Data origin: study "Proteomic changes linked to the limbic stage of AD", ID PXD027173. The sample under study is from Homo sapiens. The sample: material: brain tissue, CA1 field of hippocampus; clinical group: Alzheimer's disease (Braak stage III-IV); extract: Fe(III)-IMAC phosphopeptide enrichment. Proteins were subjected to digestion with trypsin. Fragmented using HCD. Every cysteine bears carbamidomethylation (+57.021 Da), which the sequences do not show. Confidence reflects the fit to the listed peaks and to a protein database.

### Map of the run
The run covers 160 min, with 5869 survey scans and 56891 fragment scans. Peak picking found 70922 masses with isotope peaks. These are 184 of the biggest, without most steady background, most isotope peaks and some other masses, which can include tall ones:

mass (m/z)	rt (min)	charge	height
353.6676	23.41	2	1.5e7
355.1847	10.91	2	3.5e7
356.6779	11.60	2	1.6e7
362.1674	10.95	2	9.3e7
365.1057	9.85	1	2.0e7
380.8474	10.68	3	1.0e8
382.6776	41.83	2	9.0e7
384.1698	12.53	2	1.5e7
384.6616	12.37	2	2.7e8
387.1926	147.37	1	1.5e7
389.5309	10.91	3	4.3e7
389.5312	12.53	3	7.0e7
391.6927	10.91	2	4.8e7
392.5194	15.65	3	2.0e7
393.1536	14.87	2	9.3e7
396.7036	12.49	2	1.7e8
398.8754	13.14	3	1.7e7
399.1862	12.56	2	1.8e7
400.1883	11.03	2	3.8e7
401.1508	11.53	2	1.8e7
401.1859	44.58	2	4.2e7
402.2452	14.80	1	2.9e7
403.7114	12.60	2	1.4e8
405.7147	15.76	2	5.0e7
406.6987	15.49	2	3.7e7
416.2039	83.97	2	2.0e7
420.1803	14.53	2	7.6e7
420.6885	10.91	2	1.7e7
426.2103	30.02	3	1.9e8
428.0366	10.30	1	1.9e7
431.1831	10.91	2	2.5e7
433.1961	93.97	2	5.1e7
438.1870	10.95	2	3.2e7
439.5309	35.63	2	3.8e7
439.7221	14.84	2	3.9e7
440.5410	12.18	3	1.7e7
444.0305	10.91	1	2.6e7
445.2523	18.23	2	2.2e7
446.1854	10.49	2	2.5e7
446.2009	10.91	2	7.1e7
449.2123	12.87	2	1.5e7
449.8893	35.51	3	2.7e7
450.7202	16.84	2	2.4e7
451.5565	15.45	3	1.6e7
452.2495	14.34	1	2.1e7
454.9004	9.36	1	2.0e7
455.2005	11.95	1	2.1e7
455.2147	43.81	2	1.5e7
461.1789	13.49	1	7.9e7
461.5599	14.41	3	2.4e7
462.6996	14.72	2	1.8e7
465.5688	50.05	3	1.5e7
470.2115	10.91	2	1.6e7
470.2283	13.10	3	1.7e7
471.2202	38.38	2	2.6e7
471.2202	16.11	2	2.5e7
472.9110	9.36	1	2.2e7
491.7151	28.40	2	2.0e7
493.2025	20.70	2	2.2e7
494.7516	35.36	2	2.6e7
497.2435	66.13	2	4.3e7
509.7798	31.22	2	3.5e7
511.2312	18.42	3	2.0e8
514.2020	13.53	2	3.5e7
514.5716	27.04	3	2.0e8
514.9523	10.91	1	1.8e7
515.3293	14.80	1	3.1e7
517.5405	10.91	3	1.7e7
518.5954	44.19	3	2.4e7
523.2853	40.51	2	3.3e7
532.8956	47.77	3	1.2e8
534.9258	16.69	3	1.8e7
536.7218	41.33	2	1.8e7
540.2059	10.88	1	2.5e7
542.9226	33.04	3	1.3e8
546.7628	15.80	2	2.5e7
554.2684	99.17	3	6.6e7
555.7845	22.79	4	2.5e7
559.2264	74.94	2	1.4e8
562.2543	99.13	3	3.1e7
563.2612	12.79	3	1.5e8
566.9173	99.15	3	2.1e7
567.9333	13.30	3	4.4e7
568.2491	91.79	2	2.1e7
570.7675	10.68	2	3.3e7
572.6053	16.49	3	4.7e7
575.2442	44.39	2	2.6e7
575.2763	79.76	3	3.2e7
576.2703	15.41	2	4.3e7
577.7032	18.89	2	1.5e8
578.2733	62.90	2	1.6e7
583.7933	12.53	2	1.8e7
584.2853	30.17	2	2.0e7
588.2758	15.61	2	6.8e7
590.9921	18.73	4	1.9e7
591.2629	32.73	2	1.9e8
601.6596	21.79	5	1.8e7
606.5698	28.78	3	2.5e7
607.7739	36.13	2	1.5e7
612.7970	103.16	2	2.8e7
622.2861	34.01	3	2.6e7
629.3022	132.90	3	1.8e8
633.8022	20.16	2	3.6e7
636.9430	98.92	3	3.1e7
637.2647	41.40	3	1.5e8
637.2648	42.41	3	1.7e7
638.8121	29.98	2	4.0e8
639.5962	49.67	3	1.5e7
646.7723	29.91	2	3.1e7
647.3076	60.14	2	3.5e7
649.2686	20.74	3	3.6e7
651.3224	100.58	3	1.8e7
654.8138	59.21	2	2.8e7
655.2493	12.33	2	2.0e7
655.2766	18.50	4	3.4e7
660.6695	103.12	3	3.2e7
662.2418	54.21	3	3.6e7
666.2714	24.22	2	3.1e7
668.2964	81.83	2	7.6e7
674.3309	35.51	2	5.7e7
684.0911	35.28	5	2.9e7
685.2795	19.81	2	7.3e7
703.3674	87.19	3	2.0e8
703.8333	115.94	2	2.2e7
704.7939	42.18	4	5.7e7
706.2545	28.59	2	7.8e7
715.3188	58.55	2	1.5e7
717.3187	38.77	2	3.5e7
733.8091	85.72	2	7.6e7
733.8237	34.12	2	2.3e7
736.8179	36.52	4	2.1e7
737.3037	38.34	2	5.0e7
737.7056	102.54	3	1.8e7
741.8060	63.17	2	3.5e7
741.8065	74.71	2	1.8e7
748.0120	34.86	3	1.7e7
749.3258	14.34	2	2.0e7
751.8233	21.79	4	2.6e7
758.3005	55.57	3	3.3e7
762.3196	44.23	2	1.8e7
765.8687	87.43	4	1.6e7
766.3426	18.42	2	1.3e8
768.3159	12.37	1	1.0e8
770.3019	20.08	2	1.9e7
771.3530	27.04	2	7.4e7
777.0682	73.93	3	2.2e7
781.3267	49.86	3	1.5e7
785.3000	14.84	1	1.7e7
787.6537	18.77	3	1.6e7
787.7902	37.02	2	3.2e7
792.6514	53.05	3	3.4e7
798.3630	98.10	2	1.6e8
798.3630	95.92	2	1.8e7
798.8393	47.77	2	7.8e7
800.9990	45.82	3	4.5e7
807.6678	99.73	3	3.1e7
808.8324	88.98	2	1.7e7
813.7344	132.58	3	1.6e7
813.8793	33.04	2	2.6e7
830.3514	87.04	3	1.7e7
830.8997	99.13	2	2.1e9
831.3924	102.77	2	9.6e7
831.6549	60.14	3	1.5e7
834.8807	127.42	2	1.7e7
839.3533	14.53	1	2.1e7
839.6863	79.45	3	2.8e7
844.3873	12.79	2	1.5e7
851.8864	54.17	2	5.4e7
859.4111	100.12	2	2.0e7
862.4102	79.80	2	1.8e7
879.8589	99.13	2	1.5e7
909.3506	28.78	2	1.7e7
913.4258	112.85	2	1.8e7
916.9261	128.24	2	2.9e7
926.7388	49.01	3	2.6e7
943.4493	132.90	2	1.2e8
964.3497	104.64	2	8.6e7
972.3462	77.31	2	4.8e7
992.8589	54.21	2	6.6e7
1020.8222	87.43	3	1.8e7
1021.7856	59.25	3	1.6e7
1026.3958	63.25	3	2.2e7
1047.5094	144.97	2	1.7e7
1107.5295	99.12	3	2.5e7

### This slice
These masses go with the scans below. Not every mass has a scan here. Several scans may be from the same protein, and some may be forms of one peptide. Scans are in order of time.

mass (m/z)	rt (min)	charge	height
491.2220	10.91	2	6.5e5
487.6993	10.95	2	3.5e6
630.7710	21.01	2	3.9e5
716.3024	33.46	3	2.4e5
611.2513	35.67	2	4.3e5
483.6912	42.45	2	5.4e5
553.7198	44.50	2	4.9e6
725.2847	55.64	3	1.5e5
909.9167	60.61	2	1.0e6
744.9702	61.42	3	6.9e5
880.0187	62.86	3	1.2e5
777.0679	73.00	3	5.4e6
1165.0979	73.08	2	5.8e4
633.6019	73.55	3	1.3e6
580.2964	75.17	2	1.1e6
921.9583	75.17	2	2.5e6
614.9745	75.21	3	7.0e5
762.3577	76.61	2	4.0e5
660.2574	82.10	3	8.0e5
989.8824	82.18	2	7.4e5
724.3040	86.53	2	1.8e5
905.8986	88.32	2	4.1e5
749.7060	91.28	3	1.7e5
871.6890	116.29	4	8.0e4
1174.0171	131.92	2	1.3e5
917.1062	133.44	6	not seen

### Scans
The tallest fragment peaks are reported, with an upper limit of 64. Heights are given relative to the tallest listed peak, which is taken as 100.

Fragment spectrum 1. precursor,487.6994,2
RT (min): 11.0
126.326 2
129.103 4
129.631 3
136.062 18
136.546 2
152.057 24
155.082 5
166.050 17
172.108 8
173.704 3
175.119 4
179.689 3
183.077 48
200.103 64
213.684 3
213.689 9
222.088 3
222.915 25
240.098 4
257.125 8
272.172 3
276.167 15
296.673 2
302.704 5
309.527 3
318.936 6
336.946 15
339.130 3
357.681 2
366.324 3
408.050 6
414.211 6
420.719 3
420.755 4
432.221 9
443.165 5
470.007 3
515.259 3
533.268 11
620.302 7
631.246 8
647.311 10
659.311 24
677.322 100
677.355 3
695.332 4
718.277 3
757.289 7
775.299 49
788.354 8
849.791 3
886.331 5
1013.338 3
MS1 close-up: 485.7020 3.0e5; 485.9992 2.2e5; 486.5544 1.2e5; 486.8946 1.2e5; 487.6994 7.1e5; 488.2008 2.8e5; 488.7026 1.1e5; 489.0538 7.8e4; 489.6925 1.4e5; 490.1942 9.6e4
Peak annotations: 172.108 a2, 175.119 y1, 183.077 b2-NH3, 200.103 b2, 240.098 b3-NH3, 257.125 b3, 276.167 y2, 432.221 y4-H3PO4, 443.165 y3, 533.268 y5-H3PO4, 620.302 y6-H3PO4, 631.246 y5, 677.322 y7-H3PO4, 718.277 y6, 757.289 y7-H2O, 775.299 y7, 886.331 y8-NH3
Ranking:
  AQGSTSS[Phospho]TR, 95%
Source protein: Tyrosine-protein phosphatase non-receptor type substrate 1 (SIRPA, P78324)

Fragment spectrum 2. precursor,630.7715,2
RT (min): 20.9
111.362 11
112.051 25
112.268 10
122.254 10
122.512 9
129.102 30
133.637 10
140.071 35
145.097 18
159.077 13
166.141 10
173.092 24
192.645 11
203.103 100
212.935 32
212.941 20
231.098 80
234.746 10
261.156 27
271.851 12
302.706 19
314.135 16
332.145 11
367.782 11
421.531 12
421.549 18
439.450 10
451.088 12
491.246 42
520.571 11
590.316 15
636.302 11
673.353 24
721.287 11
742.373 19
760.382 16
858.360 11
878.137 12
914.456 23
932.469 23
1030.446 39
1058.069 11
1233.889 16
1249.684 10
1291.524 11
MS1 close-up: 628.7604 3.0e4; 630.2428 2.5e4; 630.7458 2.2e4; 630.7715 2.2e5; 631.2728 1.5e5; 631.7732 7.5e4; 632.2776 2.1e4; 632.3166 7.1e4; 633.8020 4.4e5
Peak annotations: 129.102 y1-H2O, 145.097 internal TA-CO, 159.077 internal AS, 173.092 internal TA, 203.103 a2, 231.098 b2, 261.156 y2, 314.135 b3-H2O, 332.145 b3, 491.246 y4, 590.316 y5, 673.353 y6-H3PO4, 760.382 y7-H3PO4, 858.360 y7, 932.469 y9-H3PO4, 1030.446 y9
Ranking:
  TETAST[Phospho]VTENK, 55%
  TETAS[Phospho]TVTENK, 40%
Too few site-determining ions to place the modification firmly.
Source protein: Tyrosine-protein phosphatase non-receptor type substrate 1 (SIRPA, P78324)

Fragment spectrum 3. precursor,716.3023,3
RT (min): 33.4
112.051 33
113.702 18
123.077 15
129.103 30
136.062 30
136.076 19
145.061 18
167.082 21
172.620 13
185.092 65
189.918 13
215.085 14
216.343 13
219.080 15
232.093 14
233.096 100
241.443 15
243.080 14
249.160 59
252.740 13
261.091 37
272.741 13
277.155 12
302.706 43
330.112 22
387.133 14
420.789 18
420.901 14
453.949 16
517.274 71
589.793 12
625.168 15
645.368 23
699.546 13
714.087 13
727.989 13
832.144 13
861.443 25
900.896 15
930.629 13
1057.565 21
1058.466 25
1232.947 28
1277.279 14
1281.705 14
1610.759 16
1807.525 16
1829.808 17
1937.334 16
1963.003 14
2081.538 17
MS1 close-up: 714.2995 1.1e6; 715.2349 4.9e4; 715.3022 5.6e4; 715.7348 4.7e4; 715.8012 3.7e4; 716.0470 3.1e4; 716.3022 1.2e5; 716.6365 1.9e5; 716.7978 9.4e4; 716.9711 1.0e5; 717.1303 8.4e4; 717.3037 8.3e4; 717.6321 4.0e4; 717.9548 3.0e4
Peak annotations: 232.093 internal SGS, 233.096 a2, 243.080 b2-H2O, 261.091 b2, 330.112 b3-H2O, 387.133 b4-H2O, 517.274 y5, 645.368 y6, 861.443 y8, 1057.565 y10
Ranking:
  EMSGSNETSS[Phospho]PVSEKPSASR, 55%
  EMSGSNETS[Phospho]SPVSEKPSASR, 15%
  EMSGSNET[Phospho]SSPVSEKPSASR, 5%
  EMSGS[Phospho]NETSSPVSEKPSASR, 5%
  other, 20%
Too few site-determining ions to place the modification firmly.
Source protein: SRC kinase signaling inhibitor 1 (SRCIN1, Q9C0H9)

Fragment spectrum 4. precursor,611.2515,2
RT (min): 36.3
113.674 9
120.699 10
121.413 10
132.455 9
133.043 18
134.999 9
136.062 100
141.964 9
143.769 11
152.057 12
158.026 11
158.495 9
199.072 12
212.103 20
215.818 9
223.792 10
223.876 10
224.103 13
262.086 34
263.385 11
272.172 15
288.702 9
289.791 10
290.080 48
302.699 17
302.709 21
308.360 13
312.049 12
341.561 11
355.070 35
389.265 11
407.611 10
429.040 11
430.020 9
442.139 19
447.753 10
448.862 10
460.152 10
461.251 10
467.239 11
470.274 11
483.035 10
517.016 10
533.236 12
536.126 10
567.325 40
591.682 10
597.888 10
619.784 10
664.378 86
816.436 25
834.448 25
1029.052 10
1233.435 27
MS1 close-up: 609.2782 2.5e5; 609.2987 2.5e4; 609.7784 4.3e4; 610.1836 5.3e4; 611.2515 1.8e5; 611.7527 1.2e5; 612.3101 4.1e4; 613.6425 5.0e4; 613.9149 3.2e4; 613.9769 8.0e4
Peak annotations: 133.043 a1, 262.086 a2, 272.172 y2, 290.080 b2, 460.152 b4-H3PO4, 470.274 y4, 567.325 y5, 664.378 y6, 834.448 y8-H3PO4
Ranking:
  CETS[Phospho]PPPTPR, 80%
  CET[Phospho]SPPPTPR, 15%
Too few site-determining ions to place the modification firmly.
Source protein: Liprin-alpha-2 (PPFIA2, O75334)

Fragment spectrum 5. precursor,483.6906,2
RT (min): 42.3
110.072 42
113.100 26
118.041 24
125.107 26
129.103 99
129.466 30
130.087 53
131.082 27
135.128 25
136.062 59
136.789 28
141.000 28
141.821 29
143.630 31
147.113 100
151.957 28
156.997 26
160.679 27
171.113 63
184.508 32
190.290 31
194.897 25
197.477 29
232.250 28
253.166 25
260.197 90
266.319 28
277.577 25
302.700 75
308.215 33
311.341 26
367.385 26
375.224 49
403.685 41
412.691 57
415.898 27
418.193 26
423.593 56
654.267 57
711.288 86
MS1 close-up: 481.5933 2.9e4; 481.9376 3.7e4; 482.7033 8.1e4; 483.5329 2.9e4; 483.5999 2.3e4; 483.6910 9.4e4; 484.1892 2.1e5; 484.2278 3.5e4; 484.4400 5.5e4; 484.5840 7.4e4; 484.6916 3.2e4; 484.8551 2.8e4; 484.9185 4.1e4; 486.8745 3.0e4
Peak annotations: none
Ranking: unassigned

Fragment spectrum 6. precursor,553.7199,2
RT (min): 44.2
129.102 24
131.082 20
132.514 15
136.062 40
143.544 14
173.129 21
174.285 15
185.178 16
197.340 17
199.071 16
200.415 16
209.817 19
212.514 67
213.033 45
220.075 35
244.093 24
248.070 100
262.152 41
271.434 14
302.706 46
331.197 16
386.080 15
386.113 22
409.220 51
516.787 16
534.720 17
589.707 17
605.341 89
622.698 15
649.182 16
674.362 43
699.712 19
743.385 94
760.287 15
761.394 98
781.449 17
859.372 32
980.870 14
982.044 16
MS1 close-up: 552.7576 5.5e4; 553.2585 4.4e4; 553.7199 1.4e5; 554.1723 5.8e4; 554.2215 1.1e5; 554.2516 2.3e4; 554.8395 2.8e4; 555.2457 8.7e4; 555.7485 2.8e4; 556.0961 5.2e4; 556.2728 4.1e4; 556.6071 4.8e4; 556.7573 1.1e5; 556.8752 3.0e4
Peak annotations: 220.075 a2, 248.070 b2, 262.152 y2, 409.220 y3, 605.341 y5, 674.362 y6-H3PO4, 761.394 y7-H3PO4, 859.372 y7
Ranking:
  SCSS[Phospho]PVFSR, 95%
Source protein: Copine-6 (CPNE6, O95741)

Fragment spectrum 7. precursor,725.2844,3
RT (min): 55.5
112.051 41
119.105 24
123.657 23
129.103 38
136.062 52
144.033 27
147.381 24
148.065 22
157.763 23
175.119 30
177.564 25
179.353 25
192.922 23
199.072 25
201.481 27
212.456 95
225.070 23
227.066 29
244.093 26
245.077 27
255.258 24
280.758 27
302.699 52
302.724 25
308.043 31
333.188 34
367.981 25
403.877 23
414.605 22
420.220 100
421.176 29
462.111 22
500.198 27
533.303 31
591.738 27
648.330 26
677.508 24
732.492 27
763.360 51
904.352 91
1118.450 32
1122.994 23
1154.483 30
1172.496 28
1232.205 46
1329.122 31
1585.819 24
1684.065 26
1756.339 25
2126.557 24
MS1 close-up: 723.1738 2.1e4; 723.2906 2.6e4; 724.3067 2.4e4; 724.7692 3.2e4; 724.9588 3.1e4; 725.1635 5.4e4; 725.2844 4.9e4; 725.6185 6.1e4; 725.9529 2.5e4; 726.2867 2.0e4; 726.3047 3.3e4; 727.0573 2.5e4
Peak annotations: 175.119 y1, 333.188 y3, 420.220 y4, 500.198 b5, 533.303 y5, 648.330 y6, 763.360 y7
Ranking:
  SPDEATAADQES[Phospho]EDDLSASR, 70%
  S[Phospho]PDEATAADQESEDDLSASR, 15%
  SPDEAT[Phospho]AADQESEDDLSASR, 5%
Too few site-determining ions to place the modification firmly.
Source protein: FERM, ARHGEF and pleckstrin domain-containing protein 1 (FARP1, Q9Y4F1)

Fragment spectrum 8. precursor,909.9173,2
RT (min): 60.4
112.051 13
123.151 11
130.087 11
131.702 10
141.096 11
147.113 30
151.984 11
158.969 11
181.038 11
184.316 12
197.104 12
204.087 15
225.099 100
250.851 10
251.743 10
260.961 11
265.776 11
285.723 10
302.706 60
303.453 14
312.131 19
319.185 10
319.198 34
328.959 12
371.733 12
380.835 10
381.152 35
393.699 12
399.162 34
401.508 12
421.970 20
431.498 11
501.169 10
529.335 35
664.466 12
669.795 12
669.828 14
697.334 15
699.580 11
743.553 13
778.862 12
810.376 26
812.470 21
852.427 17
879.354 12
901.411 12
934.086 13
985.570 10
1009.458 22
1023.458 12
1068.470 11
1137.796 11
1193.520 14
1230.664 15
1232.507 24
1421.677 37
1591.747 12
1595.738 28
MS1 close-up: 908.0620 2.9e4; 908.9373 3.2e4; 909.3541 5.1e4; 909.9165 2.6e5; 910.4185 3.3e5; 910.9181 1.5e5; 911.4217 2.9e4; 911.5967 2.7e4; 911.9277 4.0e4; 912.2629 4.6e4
Peak annotations: 130.087 y1-NH3, 147.113 y1, 197.104 a2, 225.099 b2, 312.131 b3, 319.198 y3, 381.152 b4-H2O, 399.162 b4, 529.335 y5, 810.376 b8, 901.411 parent-NH3++, 1009.458 y9
Ranking:
  SHSSPSLNPDTS[Phospho]PITAK, 75%
  SHSSPSLNPDT[Phospho]SPITAK, 10%
Too few site-determining ions to place the modification firmly.
Source protein: PH and SEC7 domain-containing protein 3 (PSD3, Q9NYI0)

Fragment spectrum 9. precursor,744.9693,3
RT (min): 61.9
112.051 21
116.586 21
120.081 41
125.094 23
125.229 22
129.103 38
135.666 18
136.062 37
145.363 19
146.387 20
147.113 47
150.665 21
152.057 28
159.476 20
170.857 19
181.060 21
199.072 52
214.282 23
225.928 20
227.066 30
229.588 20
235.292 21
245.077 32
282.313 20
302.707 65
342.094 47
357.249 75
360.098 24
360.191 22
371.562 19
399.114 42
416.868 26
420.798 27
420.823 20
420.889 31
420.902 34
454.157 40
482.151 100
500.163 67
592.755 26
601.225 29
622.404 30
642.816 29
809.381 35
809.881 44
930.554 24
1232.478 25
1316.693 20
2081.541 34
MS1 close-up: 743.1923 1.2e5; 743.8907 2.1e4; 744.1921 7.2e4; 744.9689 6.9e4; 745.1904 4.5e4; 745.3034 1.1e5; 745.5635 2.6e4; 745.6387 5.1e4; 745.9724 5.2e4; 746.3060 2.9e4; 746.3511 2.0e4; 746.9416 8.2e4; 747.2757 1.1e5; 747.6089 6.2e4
Peak annotations: 120.081 immonium F, 129.103 y1-H2O, 147.113 y1, 227.066 b2-H2O, 245.077 b2, 342.094 b3-H2O, 357.249 y3, 399.114 b4-H2O, 500.163 b5-H2O, 622.404 y5, 642.816 y11-H3PO4++, 809.381 y14-H3PO4++, 809.881 y14-H3PO4++ isotope
Ranking:
  EDDGTFGEYS[Phospho]DAEDHKPLK, 90%
Source protein: Neuronal cell adhesion molecule (NRCAM, Q92823)

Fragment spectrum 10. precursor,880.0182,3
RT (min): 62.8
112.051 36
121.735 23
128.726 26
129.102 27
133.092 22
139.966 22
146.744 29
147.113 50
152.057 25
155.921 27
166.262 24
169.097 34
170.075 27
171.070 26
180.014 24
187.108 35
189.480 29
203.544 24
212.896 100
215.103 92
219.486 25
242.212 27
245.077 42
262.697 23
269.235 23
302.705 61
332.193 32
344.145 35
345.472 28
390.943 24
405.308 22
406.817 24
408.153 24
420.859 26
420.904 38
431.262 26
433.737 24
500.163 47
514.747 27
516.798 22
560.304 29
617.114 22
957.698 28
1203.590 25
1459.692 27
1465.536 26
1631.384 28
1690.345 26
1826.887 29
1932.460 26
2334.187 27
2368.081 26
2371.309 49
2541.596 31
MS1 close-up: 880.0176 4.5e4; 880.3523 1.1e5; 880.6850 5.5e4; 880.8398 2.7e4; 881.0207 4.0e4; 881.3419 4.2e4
Peak annotations: 129.102 y1-H2O, 147.113 y1, 187.108 a2, 215.103 b2, 332.193 y3, 344.145 b3, 431.262 y4, 560.304 y5
Ranking:
  VDEDS[Phospho]AEDTQS[Phospho]NDGKEVVEVGQK, 45%
  VDEDSAEDT[Phospho]QS[Phospho]NDGKEVVEVGQK, 25%
  VDEDS[Phospho]AEDT[Phospho]QSNDGKEVVEVGQK, 15%
Too few site-determining ions to place the modification firmly.
Source protein: STE20-like serine/threonine-protein kinase (SLK, Q9H2G2)

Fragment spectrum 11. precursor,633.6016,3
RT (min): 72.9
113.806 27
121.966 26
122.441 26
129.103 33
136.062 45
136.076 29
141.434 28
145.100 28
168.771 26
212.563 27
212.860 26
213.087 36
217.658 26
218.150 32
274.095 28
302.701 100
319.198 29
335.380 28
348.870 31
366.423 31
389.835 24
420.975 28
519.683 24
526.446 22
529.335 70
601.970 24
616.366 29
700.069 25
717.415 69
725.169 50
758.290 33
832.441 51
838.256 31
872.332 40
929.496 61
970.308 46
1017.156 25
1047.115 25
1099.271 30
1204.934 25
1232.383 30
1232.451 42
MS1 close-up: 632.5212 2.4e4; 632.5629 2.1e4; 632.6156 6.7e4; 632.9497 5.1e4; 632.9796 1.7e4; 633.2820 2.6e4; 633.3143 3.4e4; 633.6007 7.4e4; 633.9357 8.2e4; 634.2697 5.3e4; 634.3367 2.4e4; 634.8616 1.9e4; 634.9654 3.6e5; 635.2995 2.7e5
Peak annotations: 129.103 y1-H2O, 218.150 y2, 319.198 y3, 529.335 y5, 616.366 y6, 717.415 y7, 725.169 b6-H2O, 758.290 b7-H3PO4, 832.441 y8, 838.256 b7-H2O, 872.332 b8-H3PO4, 929.496 y9, 970.308 b8
Ranking:
  S[Phospho]HSS[Phospho]PSLNPDTSPITAK, 65%
  SHS[Phospho]S[Phospho]PSLNPDTSPITAK, 15%
  S[Phospho]HS[Phospho]SPSLNPDTSPITAK, 15%
Too few site-determining ions to place the modification firmly.
Source protein: PH and SEC7 domain-containing protein 3 (PSD3, Q9NYI0)

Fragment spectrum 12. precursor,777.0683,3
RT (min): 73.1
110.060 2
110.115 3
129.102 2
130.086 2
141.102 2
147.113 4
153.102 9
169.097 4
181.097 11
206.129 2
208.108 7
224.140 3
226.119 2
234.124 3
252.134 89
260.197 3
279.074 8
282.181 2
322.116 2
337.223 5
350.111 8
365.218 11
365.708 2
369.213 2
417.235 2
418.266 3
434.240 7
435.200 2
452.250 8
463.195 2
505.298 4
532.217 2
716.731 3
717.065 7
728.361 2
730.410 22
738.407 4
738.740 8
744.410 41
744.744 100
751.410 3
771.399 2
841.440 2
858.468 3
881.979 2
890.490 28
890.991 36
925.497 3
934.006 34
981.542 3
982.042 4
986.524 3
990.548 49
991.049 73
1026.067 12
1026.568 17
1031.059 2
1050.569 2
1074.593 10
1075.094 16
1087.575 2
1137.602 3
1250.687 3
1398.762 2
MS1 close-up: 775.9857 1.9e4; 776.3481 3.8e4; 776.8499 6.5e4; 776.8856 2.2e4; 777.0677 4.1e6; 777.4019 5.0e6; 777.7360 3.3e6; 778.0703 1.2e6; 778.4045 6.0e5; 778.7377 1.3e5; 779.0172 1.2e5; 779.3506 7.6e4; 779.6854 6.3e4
Peak annotations: 129.102 y1-H2O, 130.086 y1-NH3, 141.102 internal PA-CO, 147.113 y1, 169.097 internal PA, 181.097 b2-H3PO4, 226.119 internal PQ, 252.134 b3-H3PO4, 260.197 y2, 279.074 b2, 282.181 internal PAL, 322.116 a3, 350.111 b3, 365.218 b4-H3PO4, 365.708 y7++, 369.213 internal PALS, 417.235 b8-H3PO4++, 418.266 y4, 435.200 a4, 452.250 b5-H3PO4, 463.195 b4, 505.298 y5, 532.217 b5-H2O, 716.731 y20+++, 717.065 y20+++ isotope, 730.410 y7, 744.410 parent-H3PO4+++, 744.744 parent-H3PO4+++ isotope, 751.410 b14-H3PO4++, 771.399 parent-NH3+++, 841.440 y8-NH3, 858.468 y8, 881.979 y16-NH3++, 890.490 y16++, 890.991 y16++ isotope, 925.497 y17-NH3++, 934.006 y17++, 981.542 y18-H2O++, 982.042 y18-NH3++, 986.524 y9, 990.548 y18++, 991.049 y18++ isotope, 1026.067 y19++, 1026.568 y19++ isotope, 1074.593 y20++, 1075.094 y20++ isotope, 1087.575 y10, 1398.762 y13
Ranking:
  T[Phospho]PALSPQRPLTTQQPQSGTLK, 99%
Source protein: Synapsin-2 (SYN2, Q92777)

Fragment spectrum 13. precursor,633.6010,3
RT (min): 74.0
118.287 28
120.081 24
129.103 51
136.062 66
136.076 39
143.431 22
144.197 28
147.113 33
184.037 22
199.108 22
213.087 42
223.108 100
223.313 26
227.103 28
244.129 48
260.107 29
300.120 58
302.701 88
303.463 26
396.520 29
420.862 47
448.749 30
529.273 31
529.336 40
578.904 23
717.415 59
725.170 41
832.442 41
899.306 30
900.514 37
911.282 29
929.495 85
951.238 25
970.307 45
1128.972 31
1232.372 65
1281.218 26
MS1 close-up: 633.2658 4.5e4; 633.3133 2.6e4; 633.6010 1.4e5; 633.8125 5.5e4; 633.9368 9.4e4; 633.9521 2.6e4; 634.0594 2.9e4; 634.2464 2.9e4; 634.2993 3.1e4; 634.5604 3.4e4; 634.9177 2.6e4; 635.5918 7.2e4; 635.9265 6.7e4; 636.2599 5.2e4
Peak annotations: 129.103 y1-H2O, 147.113 y1, 529.336 y5, 717.415 y7, 725.170 b6-H2O, 832.442 y8, 929.495 y9, 970.307 b8
Ranking:
  S[Phospho]HSS[Phospho]PSLNPDTSPITAK, 60%
  S[Phospho]HS[Phospho]SPSLNPDTSPITAK, 15%
  SHS[Phospho]S[Phospho]PSLNPDTSPITAK, 10%
  S[Phospho]HSSPS[Phospho]LNPDTSPITAK, 5%
  other, 10%
Too few site-determining ions to place the modification firmly.
Source protein: PH and SEC7 domain-containing protein 3 (PSD3, Q9NYI0)

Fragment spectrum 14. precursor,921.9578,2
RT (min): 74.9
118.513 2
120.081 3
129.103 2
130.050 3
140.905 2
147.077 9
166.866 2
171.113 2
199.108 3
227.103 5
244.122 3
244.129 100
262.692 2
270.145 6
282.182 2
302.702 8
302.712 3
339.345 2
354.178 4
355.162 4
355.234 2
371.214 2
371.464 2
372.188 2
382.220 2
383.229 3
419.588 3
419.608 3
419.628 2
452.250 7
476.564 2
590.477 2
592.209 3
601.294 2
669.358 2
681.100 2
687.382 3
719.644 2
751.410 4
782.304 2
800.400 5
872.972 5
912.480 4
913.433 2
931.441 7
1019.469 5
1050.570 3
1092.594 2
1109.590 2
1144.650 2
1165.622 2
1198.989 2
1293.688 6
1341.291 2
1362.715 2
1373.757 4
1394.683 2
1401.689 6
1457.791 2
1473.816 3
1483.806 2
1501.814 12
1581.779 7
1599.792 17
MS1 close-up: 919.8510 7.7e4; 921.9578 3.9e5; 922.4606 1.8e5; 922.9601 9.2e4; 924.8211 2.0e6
Compared with scan 12, the neutral mass is about 486.28 Da lighter. Shifted by that mass: scan 12's y7 to 244.129 (y2 here), y8 to 372.188 (y3 here), y10 to 601.294 (y5 here), y13 to 912.480 (y8 here).
Peak annotations: 130.050 y1-NH3, 147.077 y1, 171.113 a2, 199.108 b2, 227.103 y2-NH3, 244.129 y2, 270.145 b3, 282.182 internal PAL, 354.178 y3-H2O, 355.162 y3-NH3, 355.234 a4, 372.188 y3, 382.220 internal PQR, 383.229 b4, 452.250 b5-H3PO4, 601.294 y5, 669.358 internal PLTTQQ, 687.382 b13-H3PO4++, 751.410 b14-H3PO4++, 800.400 b14++, 872.972 parent-H3PO4++, 912.480 y8, 931.441 b8, 1050.570 y9-H2O, 1144.650 b11-H3PO4, 1293.688 y11, 1362.715 y12-H3PO4, 1373.757 b13-H3PO4, 1501.814 b14-H3PO4, 1581.779 b14-H2O, 1599.792 b14
Ranking:
  TPALS[Phospho]PQRPLTTQQPQ, 99%
Source protein: Synapsin-2 (SYN2, Q92777)

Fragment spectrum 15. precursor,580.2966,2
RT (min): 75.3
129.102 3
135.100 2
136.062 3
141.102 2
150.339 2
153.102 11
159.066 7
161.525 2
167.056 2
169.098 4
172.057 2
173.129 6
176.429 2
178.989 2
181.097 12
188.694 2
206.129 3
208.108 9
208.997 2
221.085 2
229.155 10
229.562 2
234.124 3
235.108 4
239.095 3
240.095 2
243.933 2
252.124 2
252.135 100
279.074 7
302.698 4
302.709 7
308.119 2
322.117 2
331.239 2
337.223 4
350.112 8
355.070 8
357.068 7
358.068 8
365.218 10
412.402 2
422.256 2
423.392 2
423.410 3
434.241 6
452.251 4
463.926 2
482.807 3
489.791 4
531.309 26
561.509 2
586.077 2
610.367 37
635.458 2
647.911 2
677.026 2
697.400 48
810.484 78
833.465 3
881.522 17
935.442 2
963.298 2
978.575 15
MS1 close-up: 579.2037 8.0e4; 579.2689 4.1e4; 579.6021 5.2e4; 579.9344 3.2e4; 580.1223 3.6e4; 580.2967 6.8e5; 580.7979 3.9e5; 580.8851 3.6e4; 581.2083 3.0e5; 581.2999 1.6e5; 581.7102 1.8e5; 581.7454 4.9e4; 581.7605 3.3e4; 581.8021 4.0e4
Compared with scan 12, the neutral mass is about 1169.60 Da lighter. The peaks in common include scan 12's b2 and b3. Moved by the same mass, divided by the ion's charge: scan 12's y13 to 229.155 (y2 here), y20++ to 489.791 (y9++ here).
Peak annotations: 141.102 internal PA-CO, 169.098 internal PA, 181.097 b2-H3PO4, 229.155 y2, 252.135 b3-H3PO4, 279.074 b2, 322.117 a3, 350.112 b3, 365.218 b4-H3PO4, 452.251 b5-H3PO4, 489.791 y9++, 531.309 parent-H3PO4++, 610.367 y5, 697.400 y6, 810.484 y7, 833.465 b8-H3PO4, 881.522 y8, 978.575 y9
Ranking:
  T[Phospho]PALSPQRPL, 99%
Source protein: Synapsin-2 (SYN2, Q92777)

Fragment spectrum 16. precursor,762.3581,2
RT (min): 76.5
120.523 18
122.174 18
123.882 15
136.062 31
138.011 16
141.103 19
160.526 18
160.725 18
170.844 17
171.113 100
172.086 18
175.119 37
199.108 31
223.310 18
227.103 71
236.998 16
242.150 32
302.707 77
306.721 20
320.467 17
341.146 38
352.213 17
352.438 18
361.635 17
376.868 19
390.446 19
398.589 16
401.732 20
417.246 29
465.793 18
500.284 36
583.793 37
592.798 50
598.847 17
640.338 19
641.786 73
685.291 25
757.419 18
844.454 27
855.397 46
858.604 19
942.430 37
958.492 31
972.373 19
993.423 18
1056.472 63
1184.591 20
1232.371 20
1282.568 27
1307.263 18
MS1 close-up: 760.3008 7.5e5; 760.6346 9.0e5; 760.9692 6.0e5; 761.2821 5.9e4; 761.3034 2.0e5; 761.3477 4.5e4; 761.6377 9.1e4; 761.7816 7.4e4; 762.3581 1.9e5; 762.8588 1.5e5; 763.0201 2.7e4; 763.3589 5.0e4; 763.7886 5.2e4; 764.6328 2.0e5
Peak annotations: 171.113 b2, 175.119 y1, 199.108 internal PE-CO, 227.103 internal PE, 242.150 b3, 341.146 internal PEN, 417.246 y3, 500.284 y4-H3PO4, 592.798 y11-H3PO4++, 641.786 y11++, 685.291 y5, 757.419 y7-H3PO4, 844.454 y8-H3PO4, 855.397 y7, 942.430 y8, 958.492 y9-H3PO4, 1056.472 y9, 1184.591 y11-H3PO4, 1282.568 y11
Ranking:
  LGAPENSGIST[Phospho]LER, 75%
  LGAPENSGIS[Phospho]TLER, 25%
Too few site-determining ions to place the modification firmly.
Source protein: FERM, ARHGEF and pleckstrin domain-containing protein 1 (FARP1, Q9Y4F1)

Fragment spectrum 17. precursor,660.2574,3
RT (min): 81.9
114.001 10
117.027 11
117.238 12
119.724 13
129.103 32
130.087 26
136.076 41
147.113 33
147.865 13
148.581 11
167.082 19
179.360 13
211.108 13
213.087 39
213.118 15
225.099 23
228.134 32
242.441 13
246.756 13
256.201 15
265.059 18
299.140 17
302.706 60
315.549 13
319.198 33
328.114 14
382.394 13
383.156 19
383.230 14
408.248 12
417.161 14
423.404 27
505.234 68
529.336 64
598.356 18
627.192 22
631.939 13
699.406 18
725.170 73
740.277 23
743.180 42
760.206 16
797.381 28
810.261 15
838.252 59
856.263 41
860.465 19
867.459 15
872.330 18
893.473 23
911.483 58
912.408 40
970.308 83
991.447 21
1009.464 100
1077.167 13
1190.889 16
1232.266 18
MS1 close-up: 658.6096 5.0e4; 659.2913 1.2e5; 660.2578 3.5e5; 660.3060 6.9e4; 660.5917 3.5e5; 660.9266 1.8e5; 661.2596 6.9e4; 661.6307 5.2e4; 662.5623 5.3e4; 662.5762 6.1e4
Peak annotations: 129.103 y1-H2O, 130.087 y1-NH3, 147.113 y1, 213.087 internal PD, 225.099 b2, 228.134 internal LN, 265.059 internal S[Phospho]P, 319.198 y3, 383.230 internal PITA, 505.234 y9++, 529.336 y5, 598.356 y6-H3PO4, 699.406 y7-H3PO4, 725.170 b6-H2O, 743.180 b6, 797.381 y7, 838.252 b7-H2O, 856.263 b7, 872.330 b8-H3PO4, 911.483 y9-H3PO4, 912.408 y8, 970.308 b8, 991.447 y9-H2O, 1009.464 y9
Ranking:
  SHS[Phospho]S[Phospho]PSLNPDTS[Phospho]PITAK, 90%
Source protein: PH and SEC7 domain-containing protein 3 (PSD3, Q9NYI0)

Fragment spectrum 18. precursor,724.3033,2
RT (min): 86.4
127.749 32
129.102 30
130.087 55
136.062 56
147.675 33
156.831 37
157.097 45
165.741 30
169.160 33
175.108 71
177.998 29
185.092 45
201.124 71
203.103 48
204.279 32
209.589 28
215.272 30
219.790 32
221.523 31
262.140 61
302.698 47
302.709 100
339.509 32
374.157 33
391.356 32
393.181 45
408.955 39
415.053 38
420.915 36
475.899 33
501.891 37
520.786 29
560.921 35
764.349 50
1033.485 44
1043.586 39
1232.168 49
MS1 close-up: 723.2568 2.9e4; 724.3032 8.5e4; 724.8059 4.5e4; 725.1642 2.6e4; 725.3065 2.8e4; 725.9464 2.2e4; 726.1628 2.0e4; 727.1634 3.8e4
Peak annotations: 129.102 y1-H2O, 130.087 y1-NH3, 175.108 a2, 185.092 b2-H2O, 203.103 b2, 262.140 y2, 393.181 y3, 764.349 y6, 1033.485 y9-H3PO4
Ranking:
  TTNSS[Phospho]LEEIMDK, 55%
  TTNS[Phospho]SLEEIMDK, 30%
Too few site-determining ions to place the modification firmly.
Source protein: Intermembrane lipid transfer protein VPS13C (VPS13C, Q709C8)

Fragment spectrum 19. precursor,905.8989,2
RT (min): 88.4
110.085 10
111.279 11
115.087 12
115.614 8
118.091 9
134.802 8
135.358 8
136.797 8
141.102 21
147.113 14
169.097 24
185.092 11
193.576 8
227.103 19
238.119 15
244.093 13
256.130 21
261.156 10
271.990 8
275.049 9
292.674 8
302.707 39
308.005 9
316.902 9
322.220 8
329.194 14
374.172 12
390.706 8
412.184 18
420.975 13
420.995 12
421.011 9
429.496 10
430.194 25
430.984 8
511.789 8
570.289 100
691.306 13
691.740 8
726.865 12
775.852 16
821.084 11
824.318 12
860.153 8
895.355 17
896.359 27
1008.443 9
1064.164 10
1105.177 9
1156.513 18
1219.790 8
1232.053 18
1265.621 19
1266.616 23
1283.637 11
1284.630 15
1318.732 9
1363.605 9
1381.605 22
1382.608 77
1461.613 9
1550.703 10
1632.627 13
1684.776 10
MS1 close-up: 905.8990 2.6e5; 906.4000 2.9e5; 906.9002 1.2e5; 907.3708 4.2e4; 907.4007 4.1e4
Peak annotations: 147.113 y1, 238.119 internal SPA-H2O, 244.093 b3-H2O, 256.130 internal SPA, 261.156 y2, 374.172 internal PEF, 412.184 b5-H2O, 430.194 b5, 570.289 y5, 691.306 y12++, 824.318 y7, 895.355 y8, 1008.443 y9, 1283.637 y12-H3PO4, 1284.630 y12-H3PO4 isotope, 1363.605 y12-H2O, 1381.605 y12
Ranking:
  SSSPAPEFLASS[Phospho]PPDNK, 75%
  SSSPAPEFLAS[Phospho]SPPDNK, 15%
Too few site-determining ions to place the modification firmly.
Source protein: FERM, ARHGEF and pleckstrin domain-containing protein 1 (FARP1, Q9Y4F1)

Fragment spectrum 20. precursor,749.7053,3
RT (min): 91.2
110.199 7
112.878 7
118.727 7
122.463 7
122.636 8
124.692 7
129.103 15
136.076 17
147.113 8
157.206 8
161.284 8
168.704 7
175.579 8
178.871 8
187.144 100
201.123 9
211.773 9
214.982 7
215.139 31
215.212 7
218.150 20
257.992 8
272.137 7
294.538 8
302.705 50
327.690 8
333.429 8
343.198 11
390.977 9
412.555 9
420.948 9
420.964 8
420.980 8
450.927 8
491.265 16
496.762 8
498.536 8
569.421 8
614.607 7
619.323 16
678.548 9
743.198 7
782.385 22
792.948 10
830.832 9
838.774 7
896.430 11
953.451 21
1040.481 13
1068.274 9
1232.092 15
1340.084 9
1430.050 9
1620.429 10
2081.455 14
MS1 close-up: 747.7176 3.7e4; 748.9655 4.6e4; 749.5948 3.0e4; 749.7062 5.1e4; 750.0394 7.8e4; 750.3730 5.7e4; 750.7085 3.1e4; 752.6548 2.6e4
Peak annotations: 129.103 y1-H2O, 136.076 immonium Y, 147.113 y1, 187.144 a2, 201.123 y2-NH3, 215.139 b2, 218.150 y2, 343.198 b3, 491.265 y4, 619.323 y5, 782.385 y6, 896.430 y7, 953.451 y8, 1040.481 y9
Ranking:
  TLQIIHVSEADSGNYQCIAK, 99%
Source protein: Neuronal cell adhesion molecule (NRCAM, Q92823)

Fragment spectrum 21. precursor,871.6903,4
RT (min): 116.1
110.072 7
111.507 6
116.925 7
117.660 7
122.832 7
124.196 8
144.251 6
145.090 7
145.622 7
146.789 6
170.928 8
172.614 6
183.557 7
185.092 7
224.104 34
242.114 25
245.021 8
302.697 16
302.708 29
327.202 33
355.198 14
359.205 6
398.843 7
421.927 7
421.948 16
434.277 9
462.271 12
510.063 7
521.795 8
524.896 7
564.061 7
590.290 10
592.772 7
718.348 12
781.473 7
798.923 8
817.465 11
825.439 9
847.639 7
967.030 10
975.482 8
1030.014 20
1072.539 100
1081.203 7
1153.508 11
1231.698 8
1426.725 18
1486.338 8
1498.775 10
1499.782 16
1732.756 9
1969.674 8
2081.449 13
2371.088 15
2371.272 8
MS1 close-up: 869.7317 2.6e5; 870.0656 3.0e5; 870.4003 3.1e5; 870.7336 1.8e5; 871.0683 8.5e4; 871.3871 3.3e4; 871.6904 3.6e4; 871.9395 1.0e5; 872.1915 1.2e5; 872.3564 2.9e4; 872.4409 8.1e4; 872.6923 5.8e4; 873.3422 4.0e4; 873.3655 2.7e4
Peak annotations: 110.072 immonium H, 224.104 internal GSP-H2O, 242.114 internal GSP, 355.198 internal GLPS, 359.205 y3, 462.271 internal PPPGL, 590.290 y6, 718.348 y7, 798.923 y17++, 975.482 y10, 1072.539 y11, 1426.725 y15, 1498.775 b15-H3PO4, 1499.782 b15-H3PO4 isotope
Ranking:
  RLN[Deamidated]NLS[Phospho]PAPHLASGSPPPGLPSGLPSGLQSGSPSR, 30%
  RLNN[Deamidated]LS[Phospho]PAPHLASGSPPPGLPSGLPSGLQSGSPSR, 30%
  other, 40%
Source protein: SRC kinase signaling inhibitor 1 (SRCIN1, Q9C0H9), if the peptide is right

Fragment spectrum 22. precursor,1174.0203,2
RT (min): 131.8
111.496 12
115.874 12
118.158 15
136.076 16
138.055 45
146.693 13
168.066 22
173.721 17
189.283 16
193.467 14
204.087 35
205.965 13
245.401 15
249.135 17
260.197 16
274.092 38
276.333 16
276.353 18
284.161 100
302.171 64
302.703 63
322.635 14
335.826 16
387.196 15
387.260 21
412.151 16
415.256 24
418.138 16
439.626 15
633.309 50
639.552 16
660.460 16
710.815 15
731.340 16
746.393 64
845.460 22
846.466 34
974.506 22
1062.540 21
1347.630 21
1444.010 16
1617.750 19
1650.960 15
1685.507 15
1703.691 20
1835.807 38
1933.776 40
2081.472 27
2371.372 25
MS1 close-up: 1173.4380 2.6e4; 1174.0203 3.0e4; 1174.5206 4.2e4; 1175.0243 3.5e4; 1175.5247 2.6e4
Peak annotations: 260.197 y2, 284.161 b3-H2O, 302.171 b3, 387.260 a4, 415.256 b4, 633.309 y5, 746.393 y6, 845.460 y7, 974.506 y8
Ranking:
  TSLITEEEDS[Phospho]TSEVLDEELK, 50%
  TSLITEEEDSTS[Phospho]EVLDEELK, 20%
  TSLITEEEDST[Phospho]SEVLDEELK, 10%
  other, 20%
Too few site-determining ions to place the modification firmly.
Source protein: Soluble lamin-associated protein of 75 kDa (FAM169A, Q9Y6X4)

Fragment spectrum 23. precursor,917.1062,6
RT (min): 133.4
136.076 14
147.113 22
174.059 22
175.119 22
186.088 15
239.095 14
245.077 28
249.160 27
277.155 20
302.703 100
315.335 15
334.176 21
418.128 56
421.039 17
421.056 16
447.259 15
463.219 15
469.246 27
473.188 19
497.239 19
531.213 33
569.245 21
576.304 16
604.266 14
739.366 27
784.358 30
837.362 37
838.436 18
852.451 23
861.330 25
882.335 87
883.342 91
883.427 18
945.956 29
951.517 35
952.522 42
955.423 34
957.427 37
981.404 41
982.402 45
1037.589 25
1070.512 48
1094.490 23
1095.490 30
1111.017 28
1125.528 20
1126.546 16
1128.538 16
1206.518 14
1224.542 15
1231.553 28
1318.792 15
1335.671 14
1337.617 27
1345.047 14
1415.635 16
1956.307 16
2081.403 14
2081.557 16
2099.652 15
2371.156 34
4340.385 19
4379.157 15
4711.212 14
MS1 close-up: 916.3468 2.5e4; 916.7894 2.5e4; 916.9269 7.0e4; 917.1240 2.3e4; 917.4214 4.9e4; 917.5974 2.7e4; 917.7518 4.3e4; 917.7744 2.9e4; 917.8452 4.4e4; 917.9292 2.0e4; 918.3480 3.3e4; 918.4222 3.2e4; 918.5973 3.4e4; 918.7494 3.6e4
Peak annotations: none
Ranking: unidentified

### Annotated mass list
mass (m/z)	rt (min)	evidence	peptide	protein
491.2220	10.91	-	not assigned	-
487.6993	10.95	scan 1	AQGSTSS[Phospho]TR	SIRPA
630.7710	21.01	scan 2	TETAST[Phospho]VTENK (site uncertain)	SIRPA
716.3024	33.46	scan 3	EMSGSNETSS[Phospho]PVSEKPSASR (site uncertain)	SRCIN1
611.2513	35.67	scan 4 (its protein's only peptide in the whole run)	CETS[Phospho]PPPTPR (site uncertain)	PPFIA2 (rests on one peptide)
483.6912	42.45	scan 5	not assigned	-
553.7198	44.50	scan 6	SCSS[Phospho]PVFSR	CPNE6
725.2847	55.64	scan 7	SPDEATAADQES[Phospho]EDDLSASR (site uncertain)	FARP1
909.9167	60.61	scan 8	SHSSPSLNPDTS[Phospho]PITAK (site uncertain)	PSD3
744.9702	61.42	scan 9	EDDGTFGEYS[Phospho]DAEDHKPLK	NRCAM
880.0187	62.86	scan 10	VDEDS[Phospho]AEDTQS[Phospho]NDGKEVVEVGQK (site uncertain)	SLK
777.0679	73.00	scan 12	T[Phospho]PALSPQRPLTTQQPQSGTLK	SYN2
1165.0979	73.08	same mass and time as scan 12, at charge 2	T[Phospho]PALSPQRPLTTQQPQSGTLK	SYN2
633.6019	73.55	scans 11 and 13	S[Phospho]HSS[Phospho]PSLNPDTSPITAK (site uncertain)	PSD3
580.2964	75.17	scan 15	T[Phospho]PALSPQRPL	SYN2
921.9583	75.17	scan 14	TPALS[Phospho]PQRPLTTQQPQ	SYN2
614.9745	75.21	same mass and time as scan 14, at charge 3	TPALS[Phospho]PQRPLTTQQPQ	SYN2
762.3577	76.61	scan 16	LGAPENSGIST[Phospho]LER (site uncertain)	FARP1
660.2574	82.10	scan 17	SHS[Phospho]S[Phospho]PSLNPDTS[Phospho]PITAK	PSD3
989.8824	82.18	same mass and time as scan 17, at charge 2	SHS[Phospho]S[Phospho]PSLNPDTS[Phospho]PITAK	PSD3
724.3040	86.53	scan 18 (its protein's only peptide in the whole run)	TTNSS[Phospho]LEEIMDK (site uncertain)	VPS13C (rests on one peptide)
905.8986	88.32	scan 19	SSSPAPEFLASS[Phospho]PPDNK (site uncertain)	FARP1
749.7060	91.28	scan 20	TLQIIHVSEADSGNYQCIAK	NRCAM
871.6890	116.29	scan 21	RLN[Deamidated]NLS[Phospho]PAPHLASGSPPPGLPSGLPSGLQSGSPSR (only a guess)	SRCIN1, if the peptide is right
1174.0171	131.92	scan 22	TSLITEEEDS[Phospho]TSEVLDEELK (site uncertain)	FAM169A
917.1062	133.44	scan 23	not assigned	-

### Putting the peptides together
- Scans 1 and 2: 2 peptides of Tyrosine-protein phosphatase non-receptor type substrate 1 (SIRPA, P78324). These scans cover residues 296-306 and 401-409 of its 504 residues.
- Scans 7, 16 and 19: 3 peptides of FERM, ARHGEF and pleckstrin domain-containing protein 1 (FARP1, Q9Y4F1). These scans cover residues 14-27 and 861-897 of its 1045 residues.
- Scans 9 and 20: 2 peptides of Neuronal cell adhesion molecule (NRCAM, Q92823). These scans cover residues 324-343 and 1217-1235 of its 1304 residues.
- Scans 12, 14 and 15: 3 peptides of Synapsin-2 (SYN2, Q92777). These scans cover residues 421-441 of its 582 residues.